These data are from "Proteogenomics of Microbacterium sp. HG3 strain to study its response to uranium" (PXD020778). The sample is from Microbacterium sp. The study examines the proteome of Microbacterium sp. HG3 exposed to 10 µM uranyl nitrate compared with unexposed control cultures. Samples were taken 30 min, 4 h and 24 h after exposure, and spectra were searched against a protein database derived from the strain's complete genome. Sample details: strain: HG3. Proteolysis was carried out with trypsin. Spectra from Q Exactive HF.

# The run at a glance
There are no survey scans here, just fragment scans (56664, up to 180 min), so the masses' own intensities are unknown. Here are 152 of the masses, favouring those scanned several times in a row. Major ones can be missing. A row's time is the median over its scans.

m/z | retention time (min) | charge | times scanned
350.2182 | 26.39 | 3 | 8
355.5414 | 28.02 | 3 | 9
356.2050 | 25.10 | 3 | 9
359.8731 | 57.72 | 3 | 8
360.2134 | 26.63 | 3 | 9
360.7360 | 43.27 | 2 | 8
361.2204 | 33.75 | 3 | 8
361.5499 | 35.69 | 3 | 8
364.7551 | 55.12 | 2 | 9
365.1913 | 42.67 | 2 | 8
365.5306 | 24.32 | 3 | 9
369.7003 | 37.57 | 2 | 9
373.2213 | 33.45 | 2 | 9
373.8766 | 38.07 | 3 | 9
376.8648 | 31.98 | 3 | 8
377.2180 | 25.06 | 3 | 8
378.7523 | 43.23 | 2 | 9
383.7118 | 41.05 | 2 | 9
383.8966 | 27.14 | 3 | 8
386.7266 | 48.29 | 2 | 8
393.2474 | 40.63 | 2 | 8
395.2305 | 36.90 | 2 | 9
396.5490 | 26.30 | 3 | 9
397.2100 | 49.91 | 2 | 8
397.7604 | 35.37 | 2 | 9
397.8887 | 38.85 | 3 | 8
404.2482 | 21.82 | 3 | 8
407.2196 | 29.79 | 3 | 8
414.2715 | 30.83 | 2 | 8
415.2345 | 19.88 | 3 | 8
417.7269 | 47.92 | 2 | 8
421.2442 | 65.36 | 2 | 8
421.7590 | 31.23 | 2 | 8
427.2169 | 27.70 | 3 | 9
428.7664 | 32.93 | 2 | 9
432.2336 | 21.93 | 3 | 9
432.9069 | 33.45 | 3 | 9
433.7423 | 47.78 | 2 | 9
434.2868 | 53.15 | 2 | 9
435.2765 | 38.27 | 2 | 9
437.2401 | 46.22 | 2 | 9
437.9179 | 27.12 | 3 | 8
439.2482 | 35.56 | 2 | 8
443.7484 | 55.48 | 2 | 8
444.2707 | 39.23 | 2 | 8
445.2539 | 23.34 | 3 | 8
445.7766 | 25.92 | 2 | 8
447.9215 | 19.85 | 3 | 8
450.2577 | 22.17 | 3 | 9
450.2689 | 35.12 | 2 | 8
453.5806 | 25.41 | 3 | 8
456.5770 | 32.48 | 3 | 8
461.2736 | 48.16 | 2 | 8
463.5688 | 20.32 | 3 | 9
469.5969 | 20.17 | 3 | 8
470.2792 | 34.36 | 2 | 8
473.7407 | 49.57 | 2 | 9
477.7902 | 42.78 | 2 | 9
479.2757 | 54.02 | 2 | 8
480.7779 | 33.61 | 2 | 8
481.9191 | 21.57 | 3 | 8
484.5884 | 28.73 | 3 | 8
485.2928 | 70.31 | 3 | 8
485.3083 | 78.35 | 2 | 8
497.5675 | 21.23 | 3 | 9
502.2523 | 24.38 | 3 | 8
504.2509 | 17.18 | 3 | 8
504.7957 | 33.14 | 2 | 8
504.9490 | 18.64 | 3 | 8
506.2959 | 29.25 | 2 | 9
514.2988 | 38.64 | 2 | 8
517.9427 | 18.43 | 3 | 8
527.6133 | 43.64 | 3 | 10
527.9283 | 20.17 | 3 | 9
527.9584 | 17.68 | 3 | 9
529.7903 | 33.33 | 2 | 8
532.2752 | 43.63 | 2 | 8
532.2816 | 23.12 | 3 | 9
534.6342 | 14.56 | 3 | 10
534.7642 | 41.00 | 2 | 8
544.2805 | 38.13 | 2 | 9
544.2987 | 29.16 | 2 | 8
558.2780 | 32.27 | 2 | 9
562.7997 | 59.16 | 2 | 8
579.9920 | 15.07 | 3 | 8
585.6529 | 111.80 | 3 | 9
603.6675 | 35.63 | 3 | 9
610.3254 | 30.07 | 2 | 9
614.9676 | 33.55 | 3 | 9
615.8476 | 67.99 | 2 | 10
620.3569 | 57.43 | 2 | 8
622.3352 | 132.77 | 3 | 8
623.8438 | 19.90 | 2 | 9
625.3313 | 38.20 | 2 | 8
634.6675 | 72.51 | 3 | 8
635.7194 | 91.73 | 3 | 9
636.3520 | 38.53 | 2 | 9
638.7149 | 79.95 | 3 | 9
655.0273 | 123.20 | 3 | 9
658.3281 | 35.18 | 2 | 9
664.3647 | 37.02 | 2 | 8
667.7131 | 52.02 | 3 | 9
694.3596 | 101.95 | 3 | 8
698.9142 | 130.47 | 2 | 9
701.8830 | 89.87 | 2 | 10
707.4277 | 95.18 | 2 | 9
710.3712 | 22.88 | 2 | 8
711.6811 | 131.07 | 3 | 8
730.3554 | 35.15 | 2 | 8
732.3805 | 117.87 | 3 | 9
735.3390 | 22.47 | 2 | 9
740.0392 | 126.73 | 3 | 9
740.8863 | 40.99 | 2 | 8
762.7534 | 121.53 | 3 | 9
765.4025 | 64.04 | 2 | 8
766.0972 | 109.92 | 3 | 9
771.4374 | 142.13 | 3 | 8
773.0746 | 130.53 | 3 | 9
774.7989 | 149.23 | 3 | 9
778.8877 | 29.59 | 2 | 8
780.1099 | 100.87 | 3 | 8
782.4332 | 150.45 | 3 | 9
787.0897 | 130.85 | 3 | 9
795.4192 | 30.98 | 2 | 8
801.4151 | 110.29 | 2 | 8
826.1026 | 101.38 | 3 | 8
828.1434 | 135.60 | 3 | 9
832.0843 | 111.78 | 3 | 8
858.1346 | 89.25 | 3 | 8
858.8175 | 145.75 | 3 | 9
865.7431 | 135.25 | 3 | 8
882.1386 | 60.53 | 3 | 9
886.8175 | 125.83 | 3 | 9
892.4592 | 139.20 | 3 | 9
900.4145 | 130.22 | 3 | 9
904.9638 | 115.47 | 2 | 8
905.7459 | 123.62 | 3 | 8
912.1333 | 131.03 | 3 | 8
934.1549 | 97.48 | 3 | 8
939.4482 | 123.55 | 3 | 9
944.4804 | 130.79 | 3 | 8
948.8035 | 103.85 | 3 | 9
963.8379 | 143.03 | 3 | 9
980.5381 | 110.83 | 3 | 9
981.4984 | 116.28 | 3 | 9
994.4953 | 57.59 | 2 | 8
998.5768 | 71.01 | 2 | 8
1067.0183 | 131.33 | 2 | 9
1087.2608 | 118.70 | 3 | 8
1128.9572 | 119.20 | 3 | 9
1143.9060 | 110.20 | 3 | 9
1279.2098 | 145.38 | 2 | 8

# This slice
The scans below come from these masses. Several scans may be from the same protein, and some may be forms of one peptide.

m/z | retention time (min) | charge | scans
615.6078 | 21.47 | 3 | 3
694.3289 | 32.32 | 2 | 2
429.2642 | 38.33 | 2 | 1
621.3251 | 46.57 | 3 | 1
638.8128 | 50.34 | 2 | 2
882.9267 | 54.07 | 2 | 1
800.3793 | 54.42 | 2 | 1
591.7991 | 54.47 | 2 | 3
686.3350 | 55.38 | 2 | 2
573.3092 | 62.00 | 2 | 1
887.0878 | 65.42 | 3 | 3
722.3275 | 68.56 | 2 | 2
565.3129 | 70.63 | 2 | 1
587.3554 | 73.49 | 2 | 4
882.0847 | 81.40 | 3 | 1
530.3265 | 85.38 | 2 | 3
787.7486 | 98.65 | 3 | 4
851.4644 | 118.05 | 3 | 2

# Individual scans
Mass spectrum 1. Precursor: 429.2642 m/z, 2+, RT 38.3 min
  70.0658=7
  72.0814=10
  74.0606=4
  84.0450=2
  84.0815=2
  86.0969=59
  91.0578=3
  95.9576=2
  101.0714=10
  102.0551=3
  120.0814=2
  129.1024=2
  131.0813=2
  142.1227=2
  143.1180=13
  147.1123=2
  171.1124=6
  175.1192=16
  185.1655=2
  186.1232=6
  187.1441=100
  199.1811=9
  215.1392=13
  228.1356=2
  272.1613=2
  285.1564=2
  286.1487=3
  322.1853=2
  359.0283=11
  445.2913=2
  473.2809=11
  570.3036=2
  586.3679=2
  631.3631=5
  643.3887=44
Ions assigned:
- 175.1192: y1 +R
- 473.2809: y4 +GLQ
- 586.3679: y5 +L
- 643.3887: y6 +G
- 215.1392: b2 +TI
- 272.1613: b3 +G
- 286.1487: y2-NH3
- 74.0606: a1
- 187.1441: a2
- 143.1180: int(IG-CO)
- 171.1124: int(IG)
- 228.1356: int(GLG)
- 84.0450: imm(Q-NH3)
- 86.0969: imm(L/I)
- 101.0714: imm(Q)
Sequences that fit:
- TIGLGLQR, 0.98
Protein: L-threonine 3-dehydrogenase (F6W70_09925, A0AAD3X5K5, Microbacterium maritypicum)

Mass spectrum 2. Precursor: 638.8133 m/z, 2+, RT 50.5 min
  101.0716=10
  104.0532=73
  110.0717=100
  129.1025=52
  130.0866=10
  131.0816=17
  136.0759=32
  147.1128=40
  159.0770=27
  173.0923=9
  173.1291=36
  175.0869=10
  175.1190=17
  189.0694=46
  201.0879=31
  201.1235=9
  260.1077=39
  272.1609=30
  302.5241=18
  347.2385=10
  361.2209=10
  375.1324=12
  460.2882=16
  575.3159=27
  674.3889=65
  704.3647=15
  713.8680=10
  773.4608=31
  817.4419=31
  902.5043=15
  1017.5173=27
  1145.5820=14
Ions assigned:
- 175.1190: y1 +R
- 361.2209: y3 +SV
- 460.2882: y4 +V
- 575.3159: y5 +D
- 674.3889: y6 +V
- 773.4608: y7 +V
- 902.5043: y8 +E
- 1017.5173: y9 +D
- 1145.5820: y11 +GA
- 189.0694: b2 +MG
- 260.1077: b3 +A
- 375.1324: b4 +D
- 104.0532: imm(M)
Sequences that fit:
- MGADEVVDVSVR, 0.99
Protein: L-threonine 3-dehydrogenase (F6W70_09925, A0AAD3X5K5, Microbacterium maritypicum)

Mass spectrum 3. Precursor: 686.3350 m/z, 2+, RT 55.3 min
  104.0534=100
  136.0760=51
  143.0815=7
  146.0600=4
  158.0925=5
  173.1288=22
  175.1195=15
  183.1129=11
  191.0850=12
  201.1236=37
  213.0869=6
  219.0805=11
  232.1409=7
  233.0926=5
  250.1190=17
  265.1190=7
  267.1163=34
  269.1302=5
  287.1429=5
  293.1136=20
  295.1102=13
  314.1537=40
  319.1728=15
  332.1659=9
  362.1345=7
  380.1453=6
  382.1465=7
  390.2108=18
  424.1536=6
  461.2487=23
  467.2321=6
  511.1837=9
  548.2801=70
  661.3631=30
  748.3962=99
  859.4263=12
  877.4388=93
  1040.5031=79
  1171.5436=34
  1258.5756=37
Ions assigned:
- 175.1195: y1 +R
- 232.1409: y2 +G
- 319.1728: y3 +S
- 390.2108: y4 +A
- 461.2487: y5 +A
- 548.2801: y6 +S
- 661.3631: y7 +L
- 748.3962: y8 +S
- 877.4388: y9 +E
- 1040.5031: y10 +Y
- 1171.5436: y11 +M
- 1258.5756: y12 +S
- 201.1236: b2 +IS
- 332.1659: b3 +M
- 158.0925: y1-NH3
- 859.4263: y9-H2O
- 183.1129: b2-H2O
- 314.1537: b3-H2O
- 173.1288: a2
- 143.0815: int(AA)
- 191.0850: int(SM-CO)
- 219.0805: int(SM)
- 265.1190: int(YE-CO)
- 267.1163: int(MY-CO)
- 293.1136: int(YE)
- 295.1102: int(MY)
- 362.1345: int(YES-H2O)
- 380.1453: int(YES)
- 382.1465: int(SMY)
- 424.1536: int(MYE)
- 511.1837: int(SMYE)
- 104.0534: imm(M)
- 136.0760: imm(Y)
Sequences that fit:
- ISMYESLSAASGR, 0.99
Protein: Lysine--tRNA ligase (lysS, A0ACD4B866, Microbacterium maritypicum)

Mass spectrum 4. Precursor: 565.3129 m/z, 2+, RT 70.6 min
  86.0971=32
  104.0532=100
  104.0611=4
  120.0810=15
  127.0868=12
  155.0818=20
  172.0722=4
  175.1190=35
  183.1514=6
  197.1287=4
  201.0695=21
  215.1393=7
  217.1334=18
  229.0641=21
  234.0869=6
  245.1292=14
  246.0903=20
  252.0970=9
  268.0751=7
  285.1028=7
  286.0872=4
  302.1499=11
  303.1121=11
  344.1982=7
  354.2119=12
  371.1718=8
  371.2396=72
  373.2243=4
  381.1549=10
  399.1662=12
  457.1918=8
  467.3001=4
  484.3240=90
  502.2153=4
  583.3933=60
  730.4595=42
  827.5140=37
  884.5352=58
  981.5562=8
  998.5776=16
Ions assigned:
- 175.1190: y1 +R
- 371.2396: y3 +PV
- 484.3240: y4 +L
- 583.3933: y5 +V
- 730.4595: y6 +F
- 827.5140: y7 +P
- 884.5352: y8 +G
- 998.5776: y9 +N
- 246.0903: b2 +MN
- 303.1121: b3 +G
- 354.2119: y3-NH3
- 467.3001: y4-NH3
- 981.5562: y9-NH3
- 229.0641: b2-NH3
- 285.1028: b3-H2O
- 286.0872: b3-NH3
- 127.0868: int(GP-CO)
- 155.0818: int(GP)
- 172.0722: int(NG)
- 197.1287: int(PV)
- 217.1334: int(PF-CO)
- 245.1292: int(PF)
- 302.1499: int(GPF)
- 344.1982: int(PFV)
- 86.0971: imm(L/I)
- 104.0532: imm(M)
- 120.0810: imm(F)
Sequences that fit:
- MNGPFVLPVR, 0.99

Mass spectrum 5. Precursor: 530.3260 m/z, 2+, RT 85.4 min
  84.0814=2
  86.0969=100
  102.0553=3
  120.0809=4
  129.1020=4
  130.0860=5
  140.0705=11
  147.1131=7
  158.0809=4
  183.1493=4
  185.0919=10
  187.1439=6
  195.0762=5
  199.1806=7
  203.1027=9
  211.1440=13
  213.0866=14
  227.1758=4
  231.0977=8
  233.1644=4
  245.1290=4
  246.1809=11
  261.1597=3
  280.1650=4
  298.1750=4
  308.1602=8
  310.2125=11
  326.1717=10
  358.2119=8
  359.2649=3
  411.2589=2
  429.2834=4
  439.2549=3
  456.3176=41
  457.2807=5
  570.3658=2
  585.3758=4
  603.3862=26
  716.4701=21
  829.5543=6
Ions assigned:
- 147.1131: y1 +K
- 246.1809: y2 +V
- 359.2649: y3 +L
- 456.3176: y4 +P
- 603.3862: y5 +F
- 716.4701: y6 +L
- 829.5543: y7 +I
- 231.0977: b2 +ET
- 129.1020: y1-H2O
- 130.0860: y1-NH3
- 213.0866: b2-H2O
- 326.1717: b3-H2O
- 439.2549: b4-H2O
- 102.0553: a1
- 203.1027: a2
- 183.1493: int(PL-CO)
- 199.1806: int(IL-CO)
- 211.1440: int(PL)
- 227.1758: int(IL)
- 233.1644: int(LF-CO)
- 245.1290: int(FP)
- 261.1597: int(LF)
- 310.2125: int(PLV)
- 358.2119: int(LFP)
- 457.2807: int(FPLV)
- 84.0814: imm(K-NH3)
- 86.0969: imm(L/I)
- 120.0809: imm(F)
Sequences that fit:
- ETILFPLVK, 0.99
Protein: Lysine--tRNA ligase (lysS, A0ACD4B866, Microbacterium maritypicum)

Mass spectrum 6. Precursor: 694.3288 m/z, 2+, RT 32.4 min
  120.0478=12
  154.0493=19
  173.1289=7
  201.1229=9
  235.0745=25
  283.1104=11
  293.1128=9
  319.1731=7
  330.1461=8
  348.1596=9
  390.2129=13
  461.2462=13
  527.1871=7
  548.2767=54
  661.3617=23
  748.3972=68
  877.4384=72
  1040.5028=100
Compared with scan 3, the neutral mass is about 15.99 Da heavier. Recurring here: that scan's y3, y4, y5, y6, y7, y8, y9 and y10. Moved by the same mass: that scan's b3 to 348.1596.
Ions assigned:
- 319.1731: y3 +SGR
- 390.2129: y4 +A
- 461.2462: y5 +A
- 548.2767: y6 +S
- 661.3617: y7 +L
- 748.3972: y8 +S
- 877.4384: y9 +E
- 1040.5028: y10 +Y
- 201.1229: b2 +IS
- 348.1596: b3 +M(ox)
- 330.1461: b3-H2O
- 173.1289: a2
- 235.0745: int(SM(ox))
- 293.1128: int(YE)
Sequences that fit:
- ISM(ox)YESLSAASGR, 0.99
Protein: Lysine--tRNA ligase (lysS, A0ACD4B866, Microbacterium maritypicum)

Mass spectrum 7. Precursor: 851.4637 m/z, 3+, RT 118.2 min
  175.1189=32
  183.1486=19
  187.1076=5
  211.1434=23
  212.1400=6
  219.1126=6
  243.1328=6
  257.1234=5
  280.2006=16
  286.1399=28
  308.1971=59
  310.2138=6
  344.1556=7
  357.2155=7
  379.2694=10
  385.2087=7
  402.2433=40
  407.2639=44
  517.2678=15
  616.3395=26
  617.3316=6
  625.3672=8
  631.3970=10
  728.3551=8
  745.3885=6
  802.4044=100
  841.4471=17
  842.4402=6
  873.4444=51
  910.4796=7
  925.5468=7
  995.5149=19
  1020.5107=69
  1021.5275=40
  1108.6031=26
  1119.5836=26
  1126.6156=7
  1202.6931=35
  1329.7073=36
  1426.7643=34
Ions assigned:
- 175.1189: y1 +R
- 402.2433: y3 +NL
- 517.2678: y4 +D
- 616.3395: y5 +V
- 745.3885: y6 +E
- 802.4044: y7 +G
- 873.4444: y8 +A
- 1020.5107: y9 +F
- 1119.5836: y10 +V
- 1329.7073: y12 +PL
- 1426.7643: y13 +P
- 286.1399: b3 +VAD
- 385.2087: b4 +V
- 728.3551: b7 +SQQ
- 841.4471: b8 +I
- 1126.6156: b11 +ATL
- 995.5149: b10-H2O
- 1108.6031: b11-H2O
- 357.2155: a4
- 183.1486: int(LP-CO)
- 187.1076: int(VS)
- 211.1434: int(LP)
- 219.1126: int(FA)
- 257.1234: int(QQ)
- 308.1971: int(LPP)
- 310.2138: int(PLV)
- 344.1556: int(SQQ)
- 407.2639: int(PPLV)
- 625.3672: int(PPLVFA)
Sequences that fit:
- VADVSQQIATLPPLVFAGEVDNLR, 0.99
Protein: 3-deoxy-7-phosphoheptulonate synthase class II (NMQ05_07105, A0ACD4B9R7, Microbacterium maritypicum)

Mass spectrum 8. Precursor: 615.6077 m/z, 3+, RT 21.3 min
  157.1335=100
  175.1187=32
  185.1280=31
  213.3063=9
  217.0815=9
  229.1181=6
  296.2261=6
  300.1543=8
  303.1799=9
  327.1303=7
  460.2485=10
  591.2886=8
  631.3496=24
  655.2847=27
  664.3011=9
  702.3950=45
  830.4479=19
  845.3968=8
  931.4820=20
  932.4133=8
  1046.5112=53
Ions assigned:
- 175.1187: y1 +R
- 460.2485: y4 +GID
- 591.2886: y5 +M
- 185.1280: b2 +AL
- 655.2847: b6
- 157.1335: a2
- 229.1181: int(ID)
Sequences that fit:
- ALEHGM(ox)PPSGGM(ox)GMGIDR, 0.50
- ALEHGM(ox)PPSGGMGM(ox)GIDR, 0.40
The site of the modification is ambiguous.
Protein: Lysine--tRNA ligase (lysS, A0ACD4B866, Microbacterium maritypicum)

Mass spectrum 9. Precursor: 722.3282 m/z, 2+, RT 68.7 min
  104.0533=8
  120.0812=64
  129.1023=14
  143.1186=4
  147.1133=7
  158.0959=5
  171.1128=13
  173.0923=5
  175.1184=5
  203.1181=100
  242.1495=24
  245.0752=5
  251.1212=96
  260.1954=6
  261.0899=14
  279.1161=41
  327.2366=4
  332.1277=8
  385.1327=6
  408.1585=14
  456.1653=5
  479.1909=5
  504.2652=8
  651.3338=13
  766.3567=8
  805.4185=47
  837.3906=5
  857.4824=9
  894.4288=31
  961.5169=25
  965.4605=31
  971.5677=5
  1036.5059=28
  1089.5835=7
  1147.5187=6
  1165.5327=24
Ions assigned:
- 147.1133: y1 +K
- 260.1954: y2 +L
- 504.2652: y4 +DE
- 651.3338: y5 +F
- 766.3567: y6 +D
- 837.3906: y7 +A
- 894.4288: y8 +G
- 965.4605: y9 +A
- 1036.5059: y10 +A
- 1165.5327: y11 +E
- 279.1161: b2 +FM
- 408.1585: b3 +E
- 479.1909: b4 +A
- 129.1023: y1-H2O
- 1147.5187: y11-H2O
- 251.1212: a2
- 245.0752: int(DE)
- 261.0899: int(ME)
- 332.1277: int(MEA)
- 104.0533: imm(M)
- 120.0812: imm(F)
Sequences that fit:
- FMEAAGADFDELK, 0.99
Protein: 3-deoxy-7-phosphoheptulonate synthase class II (NMQ05_07105, A0ACD4B9R7, Microbacterium maritypicum)

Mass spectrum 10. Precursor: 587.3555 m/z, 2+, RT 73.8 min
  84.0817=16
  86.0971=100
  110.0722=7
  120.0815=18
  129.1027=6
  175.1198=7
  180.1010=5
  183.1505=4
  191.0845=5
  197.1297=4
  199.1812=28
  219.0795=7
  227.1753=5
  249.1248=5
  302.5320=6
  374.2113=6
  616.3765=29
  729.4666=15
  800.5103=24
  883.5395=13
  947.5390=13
Ions assigned:
- 175.1198: y1 +R
- 616.3765: y6
- 729.4666: y7 +I
- 800.5103: y8 +A
- 947.5390: y9 +M(ox)
- 227.1753: b2 +LL
- 374.2113: b3 +M(ox)
- 883.5395: y9-CH4SO
- 199.1812: a2
- 191.0845: int(M(ox)A-CO)
- 219.0795: int(M(ox)A)
- 86.0971: imm(L/I)
Sequences that fit:
- LLM(ox)AITGLGIR, 0.50
- LIM(ox)AITGLGIR, 0.50
Leucine and isoleucine cannot be told apart here.
Protein: Lysine--tRNA ligase (lysS, A0ACD4B866, Microbacterium maritypicum)

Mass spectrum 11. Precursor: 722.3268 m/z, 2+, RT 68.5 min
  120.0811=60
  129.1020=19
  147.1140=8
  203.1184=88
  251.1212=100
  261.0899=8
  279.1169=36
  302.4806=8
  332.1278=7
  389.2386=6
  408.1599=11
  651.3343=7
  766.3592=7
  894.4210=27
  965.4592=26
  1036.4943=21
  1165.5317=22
The same precursor as scan 9 and at about the same time. The peaks in common include that scan's b3, y1, y5, y6, y8, y9, y10 and y11.
Ions assigned:
- 147.1140: y1 +K
- 389.2386: y3 +EL
- 651.3343: y5 +FD
- 766.3592: y6 +D
- 894.4210: y8 +GA
- 965.4592: y9 +A
- 1036.4943: y10 +A
- 1165.5317: y11 +E
- 279.1169: b2 +FM
- 408.1599: b3 +E
- 129.1020: y1-H2O
- 251.1212: a2
- 261.0899: int(ME)
- 332.1278: int(MEA)
- 120.0811: imm(F)
Sequences that fit:
- FMEAAGADFDELK, 0.99
Protein: 3-deoxy-7-phosphoheptulonate synthase class II (NMQ05_07105, A0ACD4B9R7, Microbacterium maritypicum)

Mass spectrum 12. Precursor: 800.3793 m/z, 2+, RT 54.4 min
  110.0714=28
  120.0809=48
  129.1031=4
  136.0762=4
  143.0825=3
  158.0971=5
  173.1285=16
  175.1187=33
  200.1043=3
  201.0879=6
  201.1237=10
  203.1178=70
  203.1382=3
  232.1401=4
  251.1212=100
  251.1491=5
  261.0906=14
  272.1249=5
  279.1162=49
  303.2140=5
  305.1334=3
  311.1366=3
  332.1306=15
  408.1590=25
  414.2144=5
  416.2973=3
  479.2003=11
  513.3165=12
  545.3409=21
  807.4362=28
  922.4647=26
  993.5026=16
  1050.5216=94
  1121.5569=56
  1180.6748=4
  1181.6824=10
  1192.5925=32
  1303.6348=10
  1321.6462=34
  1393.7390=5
Against scan 9, the neutral mass is about 156.10 Da heavier. Recurring here: that scan's b2, b3 and b4. Moved by the same mass: scan 9's y1 to 303.2140 (y2 here), y2 to 416.2973 (y3 here), y5 to 807.4362 (y6 here), y6 to 922.4647 (y7 here), y7 to 993.5026 (y8 here).
Ions assigned:
- 175.1187: y1 +R
- 303.2140: y2 +K
- 416.2973: y3 +L
- 545.3409: y4 +E
- 807.4362: y6 +FD
- 922.4647: y7 +D
- 993.5026: y8 +A
- 1050.5216: y9 +G
- 1121.5569: y10 +A
- 1192.5925: y11 +A
- 1321.6462: y12 +E
- 279.1162: b2 +FM
- 408.1590: b3 +E
- 479.2003: b4 +A
- 1303.6348: y12-H2O
- 251.1212: a2
- 143.0825: int(AA)
- 200.1043: int(AAG)
- 201.0879: int(EA)
- 261.0906: int(ME)
- 272.1249: int(EAA)
- 120.0809: imm(F)
Sequences that fit:
- FMEAAGADFDELKR, 0.99
Protein: 3-deoxy-7-phosphoheptulonate synthase class II (NMQ05_07105, A0ACD4B9R7, Microbacterium maritypicum)

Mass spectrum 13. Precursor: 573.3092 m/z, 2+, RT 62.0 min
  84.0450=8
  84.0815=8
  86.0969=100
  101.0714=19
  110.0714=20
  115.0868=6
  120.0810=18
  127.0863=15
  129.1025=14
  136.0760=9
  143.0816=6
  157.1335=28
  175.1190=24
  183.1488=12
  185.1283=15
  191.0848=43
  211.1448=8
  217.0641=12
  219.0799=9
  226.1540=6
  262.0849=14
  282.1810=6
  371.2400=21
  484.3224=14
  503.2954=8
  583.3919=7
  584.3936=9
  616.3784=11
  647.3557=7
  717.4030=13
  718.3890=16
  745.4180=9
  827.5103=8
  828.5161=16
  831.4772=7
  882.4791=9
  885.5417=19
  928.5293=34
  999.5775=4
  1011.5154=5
Compared with scan 4, this peptide measures about 15.99 Da heavier. The peaks in common include scan 4's y1, y3, y4, y5 and y7. Moved by the same mass: that scan's b2 to 262.0849.
Ions assigned:
- 175.1190: y1 +R
- 371.2400: y3 +PV
- 484.3224: y4 +L
- 583.3919: y5 +V
- 827.5103: y7 +PF
- 262.0849: b2 +M(ox)N
- 86.0969: imm(L/I)
- 120.0810: imm(F)
Sequences that fit:
- M(ox)NGPFVLPVR, 0.99
Apparently also in the isolation window: M(ox)APLALEMVR [z=2] - b2 219.0799, y5 647.3557, y6 718.3890, y7 831.4772, y8 928.5293

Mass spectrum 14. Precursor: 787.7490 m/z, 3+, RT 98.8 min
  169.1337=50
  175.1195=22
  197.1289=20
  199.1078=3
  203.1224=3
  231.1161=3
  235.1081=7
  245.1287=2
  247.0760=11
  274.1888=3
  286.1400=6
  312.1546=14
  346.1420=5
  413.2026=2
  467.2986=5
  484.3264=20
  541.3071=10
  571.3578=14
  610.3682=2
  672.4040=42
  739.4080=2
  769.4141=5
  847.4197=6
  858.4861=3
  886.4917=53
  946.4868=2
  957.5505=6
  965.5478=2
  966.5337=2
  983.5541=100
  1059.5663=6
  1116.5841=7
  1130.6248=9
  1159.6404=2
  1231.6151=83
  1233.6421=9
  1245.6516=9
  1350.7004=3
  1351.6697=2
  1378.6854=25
Ions assigned:
- 175.1195: y1 +R
- 274.1888: y2 +V
- 484.3264: y4 +PL
- 571.3578: y5 +S
- 672.4040: y6 +T
- 983.5541: y9 +PVD
- 1130.6248: y10 +F
- 1245.6516: y11 +D
- 286.1400: b3 +GDL
- 541.3071: b5 +VR
- 739.4080: b7 +PT
- 1116.5841: b10 +FVM
- 1231.6151: b11 +D
- 1378.6854: b12 +F
- 467.2986: y4-NH3
- 769.4141: y7-H2O
- 965.5478: y9-H2O
- 966.5337: y9-NH3
- 169.1337: int(PV-CO)
- 197.1289: int(PV)
- 199.1078: int(PT)
- 203.1224: int(VM-CO)
- 231.1161: int(VM)
- 245.1287: int(FP)
- 247.0760: int(MD)
- 312.1546: int(PVD)
- 346.1420: int(VMD)
- 413.2026: int(PVDT)
Sequences that fit:
- GDLVRPTFVMDFPVDTSPLVR, 0.99
Protein: Lysine--tRNA ligase (lysS, A0ACD4B866, Microbacterium maritypicum)

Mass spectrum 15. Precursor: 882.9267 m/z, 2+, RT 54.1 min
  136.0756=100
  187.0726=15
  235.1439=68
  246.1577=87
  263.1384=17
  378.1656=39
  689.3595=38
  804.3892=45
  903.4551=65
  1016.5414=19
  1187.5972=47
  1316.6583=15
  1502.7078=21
Ions assigned:
- 246.1577: y2 +AR
- 689.3595: y6
- 804.3892: y7 +D
- 903.4551: y8 +V
- 1016.5414: y9 +I
- 1187.5972: y11 +GN
- 1316.6583: y12 +E
- 1502.7078: y14 +DA
- 263.1384: b2 +YV
- 378.1656: b3 +D
- 235.1439: a2
- 187.0726: int(DA)
- 136.0756: imm(Y)
Sequences that fit:
- YVDAEGNIVDSQLDAR, 0.99
Protein: Sugar-binding transcriptional regulator (NMQ05_07525, A0ACD4B9P1, Microbacterium maritypicum)

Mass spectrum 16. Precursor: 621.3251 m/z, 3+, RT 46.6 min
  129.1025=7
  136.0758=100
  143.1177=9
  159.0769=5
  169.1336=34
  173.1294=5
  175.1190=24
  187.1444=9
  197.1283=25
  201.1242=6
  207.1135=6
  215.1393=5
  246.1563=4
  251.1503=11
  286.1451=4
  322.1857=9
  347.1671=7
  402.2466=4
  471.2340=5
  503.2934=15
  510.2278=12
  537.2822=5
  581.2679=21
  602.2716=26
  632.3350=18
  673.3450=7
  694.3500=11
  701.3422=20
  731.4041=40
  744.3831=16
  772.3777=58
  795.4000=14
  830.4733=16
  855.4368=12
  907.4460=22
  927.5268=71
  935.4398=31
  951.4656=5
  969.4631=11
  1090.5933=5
Ions assigned:
- 175.1190: y1 +R
- 402.2466: y3 +VQ
- 503.2934: y4 +T
- 632.3350: y5 +E
- 731.4041: y6 +V
- 830.4733: y7 +V
- 927.5268: y8 +P
- 1090.5933: y9 +Y
- 471.2340: b5
- 602.2716: b6 +M
- 701.3422: b7 +V
- 772.3777: b8 +A
- 935.4398: b9 +Y
- 537.2822: y9-NH3(2+)
- 673.3450: a7
- 744.3831: a8
- 907.4460: a9
- 169.1336: int(PV-CO)
- 197.1283: int(PV)
- 136.0758: imm(Y)
Sequences that fit:
- RAGGEMVAYPVVETVQR, 0.99
Apparently also in the isolation window: TVSHSLSAEGVTLAYGDR [z=3] - b2 201.1242, y3 347.1671, y4 510.2278, y5 581.2679, y6 694.3500, y7 795.4000, b10 969.4631

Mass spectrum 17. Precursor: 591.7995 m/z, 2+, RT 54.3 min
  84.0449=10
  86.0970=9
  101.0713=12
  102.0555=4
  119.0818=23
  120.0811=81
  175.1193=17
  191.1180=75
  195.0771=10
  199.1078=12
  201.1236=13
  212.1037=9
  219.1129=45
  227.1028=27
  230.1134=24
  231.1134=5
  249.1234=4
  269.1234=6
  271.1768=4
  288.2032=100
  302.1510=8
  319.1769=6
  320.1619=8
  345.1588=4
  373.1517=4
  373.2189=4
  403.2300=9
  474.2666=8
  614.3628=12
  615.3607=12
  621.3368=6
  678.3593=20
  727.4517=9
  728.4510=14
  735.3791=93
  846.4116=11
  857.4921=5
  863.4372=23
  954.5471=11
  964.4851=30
Ions assigned:
- 175.1193: y1 +R
- 288.2032: y2 +L
- 403.2300: y3 +D
- 474.2666: y4 +A
- 621.3368: y5 +F
- 678.3593: y6 +G
- 735.3791: y7 +G
- 863.4372: y8 +Q
- 964.4851: y9 +T
- 219.1129: b2 +AF
- 320.1619: b3 +T
- 271.1768: y2-NH3
- 846.4116: y8-NH3
- 302.1510: b3-H2O
- 191.1180: a2
- 212.1037: int(TQ-H2O)
- 230.1134: int(TQ)
- 231.1134: int(FT-H2O)
- 249.1234: int(FT)
- 84.0449: imm(Q-NH3)
- 86.0970: imm(L/I)
- 101.0713: imm(Q)
- 120.0811: imm(F)
Sequences that fit:
- AFTQGGFADLR, 0.99
Protein: 3-deoxy-7-phosphoheptulonate synthase class II (NMQ05_07105, A0ACD4B9R7, Microbacterium maritypicum)

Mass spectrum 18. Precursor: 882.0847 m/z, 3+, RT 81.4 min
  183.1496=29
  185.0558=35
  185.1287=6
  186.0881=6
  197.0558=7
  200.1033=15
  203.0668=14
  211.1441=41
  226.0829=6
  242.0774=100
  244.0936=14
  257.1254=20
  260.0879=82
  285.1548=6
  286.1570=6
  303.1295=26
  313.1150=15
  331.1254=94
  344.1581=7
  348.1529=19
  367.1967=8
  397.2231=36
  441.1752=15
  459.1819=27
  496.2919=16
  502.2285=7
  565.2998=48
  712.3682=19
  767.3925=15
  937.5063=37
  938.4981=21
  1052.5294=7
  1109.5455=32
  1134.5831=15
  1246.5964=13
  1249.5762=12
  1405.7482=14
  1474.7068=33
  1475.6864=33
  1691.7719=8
Ions assigned:
- 367.1967: y3 +GYK
- 565.2998: y5 +PT
- 767.3925: y7 +TT
- 937.5063: y9 +GI
- 1052.5294: y10 +N(deam)
- 1109.5455: y11 +G
- 1246.5964: y12 +H
- 1474.7068: y14 +PM
- 203.0668: b2 +DS
- 260.0879: b3 +G
- 331.1254: b4 +A
- 459.1819: b5 +Q
- 1249.5762: b24(2+)
- 185.0558: b2-H2O
- 242.0774: b3-H2O
- 313.1150: b4-H2O
- 441.1752: b5-H2O
- 303.1295: a4
- 183.1496: int(PL-CO)
- 200.1033: int(AQ)
- 211.1441: int(PL)
- 257.1254: int(GAQ)
- 286.1570: int(WV)
- 344.1581: int(SGAQ)
- 397.2231: int(PLW)
- 496.2919: int(PLWV)
- 502.2285: int(WVTD)
- 712.3682: int(PLWVTD)
Sequences that fit:
- DSGAQPLWVTDPMHGN(deam)GITTPTGYK, 0.98
Protein: 3-deoxy-7-phosphoheptulonate synthase class II (NMQ05_07105, A0ACD4B9R7, Microbacterium maritypicum)

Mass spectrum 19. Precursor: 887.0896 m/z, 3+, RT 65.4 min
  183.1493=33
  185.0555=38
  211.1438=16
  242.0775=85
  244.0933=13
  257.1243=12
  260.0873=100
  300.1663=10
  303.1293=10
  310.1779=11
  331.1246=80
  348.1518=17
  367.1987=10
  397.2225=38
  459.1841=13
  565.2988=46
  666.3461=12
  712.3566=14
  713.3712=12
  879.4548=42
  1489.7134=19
Relative to scan 18, this peptide measures about 15.01 Da heavier. The peaks in common include that scan's b3, b4, b5, y3 and y5. Shifted by that mass: scan 18's y14 to 1489.7134.
Ions assigned:
- 310.1779: y2 +YK
- 367.1987: y3 +G
- 565.2988: y5 +PT
- 666.3461: y6 +T
- 1489.7134: y14
- 260.0873: b3 +DSG
- 331.1246: b4 +A
- 459.1841: b5 +Q
- 185.0555: b2-H2O
- 242.0775: b3-H2O
- 303.1293: a4
- 183.1493: int(PL-CO)
- 211.1438: int(PL)
- 257.1243: int(GAQ)
- 397.2225: int(PLW)
Sequences that fit:
- DSGAQPLWVTDPM(ox)HGNGITTPTGYK, 0.90
Protein: 3-deoxy-7-phosphoheptulonate synthase class II (NMQ05_07105, A0ACD4B9R7, Microbacterium maritypicum)

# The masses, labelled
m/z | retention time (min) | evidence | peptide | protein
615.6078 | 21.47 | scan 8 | ALEHGM(ox)PPSGGM(ox)GMGIDR (site uncertain) | lysS
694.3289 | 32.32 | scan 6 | ISM(ox)YESLSAASGR | lysS
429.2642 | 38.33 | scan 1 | TIGLGLQR | L-threonine 3-dehydrogenase (A0AAD3X5K5)
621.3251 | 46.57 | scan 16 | RAGGEMVAYPVVETVQR | -
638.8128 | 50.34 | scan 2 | MGADEVVDVSVR | L-threonine 3-dehydrogenase (A0AAD3X5K5)
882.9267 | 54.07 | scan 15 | YVDAEGNIVDSQLDAR | Sugar-binding transcriptional regulator (A0ACD4B9P1)
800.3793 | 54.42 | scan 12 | FMEAAGADFDELKR | 3-deoxy-7-phosphoheptulonate synthase class II (A0ACD4B9R7)
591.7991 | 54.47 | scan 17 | AFTQGGFADLR | 3-deoxy-7-phosphoheptulonate synthase class II (A0ACD4B9R7)
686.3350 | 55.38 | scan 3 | ISMYESLSAASGR | lysS
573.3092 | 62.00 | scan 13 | M(ox)NGPFVLPVR | -
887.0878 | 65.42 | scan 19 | DSGAQPLWVTDPM(ox)HGNGITTPTGYK | 3-deoxy-7-phosphoheptulonate synthase class II (A0ACD4B9R7)
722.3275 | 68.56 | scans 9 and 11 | FMEAAGADFDELK | 3-deoxy-7-phosphoheptulonate synthase class II (A0ACD4B9R7)
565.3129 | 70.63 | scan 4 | MNGPFVLPVR | -
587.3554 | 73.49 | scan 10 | LLM(ox)AITGLGIR (I or L uncertain) | lysS
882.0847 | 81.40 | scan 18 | DSGAQPLWVTDPMHGN(deam)GITTPTGYK | 3-deoxy-7-phosphoheptulonate synthase class II (A0ACD4B9R7)
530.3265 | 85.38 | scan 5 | ETILFPLVK | lysS
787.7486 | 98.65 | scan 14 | GDLVRPTFVMDFPVDTSPLVR | lysS
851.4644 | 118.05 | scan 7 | VADVSQQIATLPPLVFAGEVDNLR | 3-deoxy-7-phosphoheptulonate synthase class II (A0ACD4B9R7)

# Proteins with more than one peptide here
- Scans 1 and 2: 2 peptides of L-threonine 3-dehydrogenase (F6W70_09925, A0AAD3X5K5, Microbacterium maritypicum). These scans cover residues 110-117 and 207-218 of its 347 residues.
- Scans 3, 5, 6, 8, 10 and 14: 5 peptides of Lysine--tRNA ligase (lysS, A0ACD4B866, Microbacterium maritypicum). These scans cover residues 337-349, 391-411 and 473-510 of its 510 residues.
- Scans 7, 9, 11, 12, 17, 18 and 19: 5 peptides of 3-deoxy-7-phosphoheptulonate synthase class II (NMQ05_07105, A0ACD4B9R7, Microbacterium maritypicum). These scans cover residues 29-52, 172-182, 213-226 and 339-363 of its 446 residues.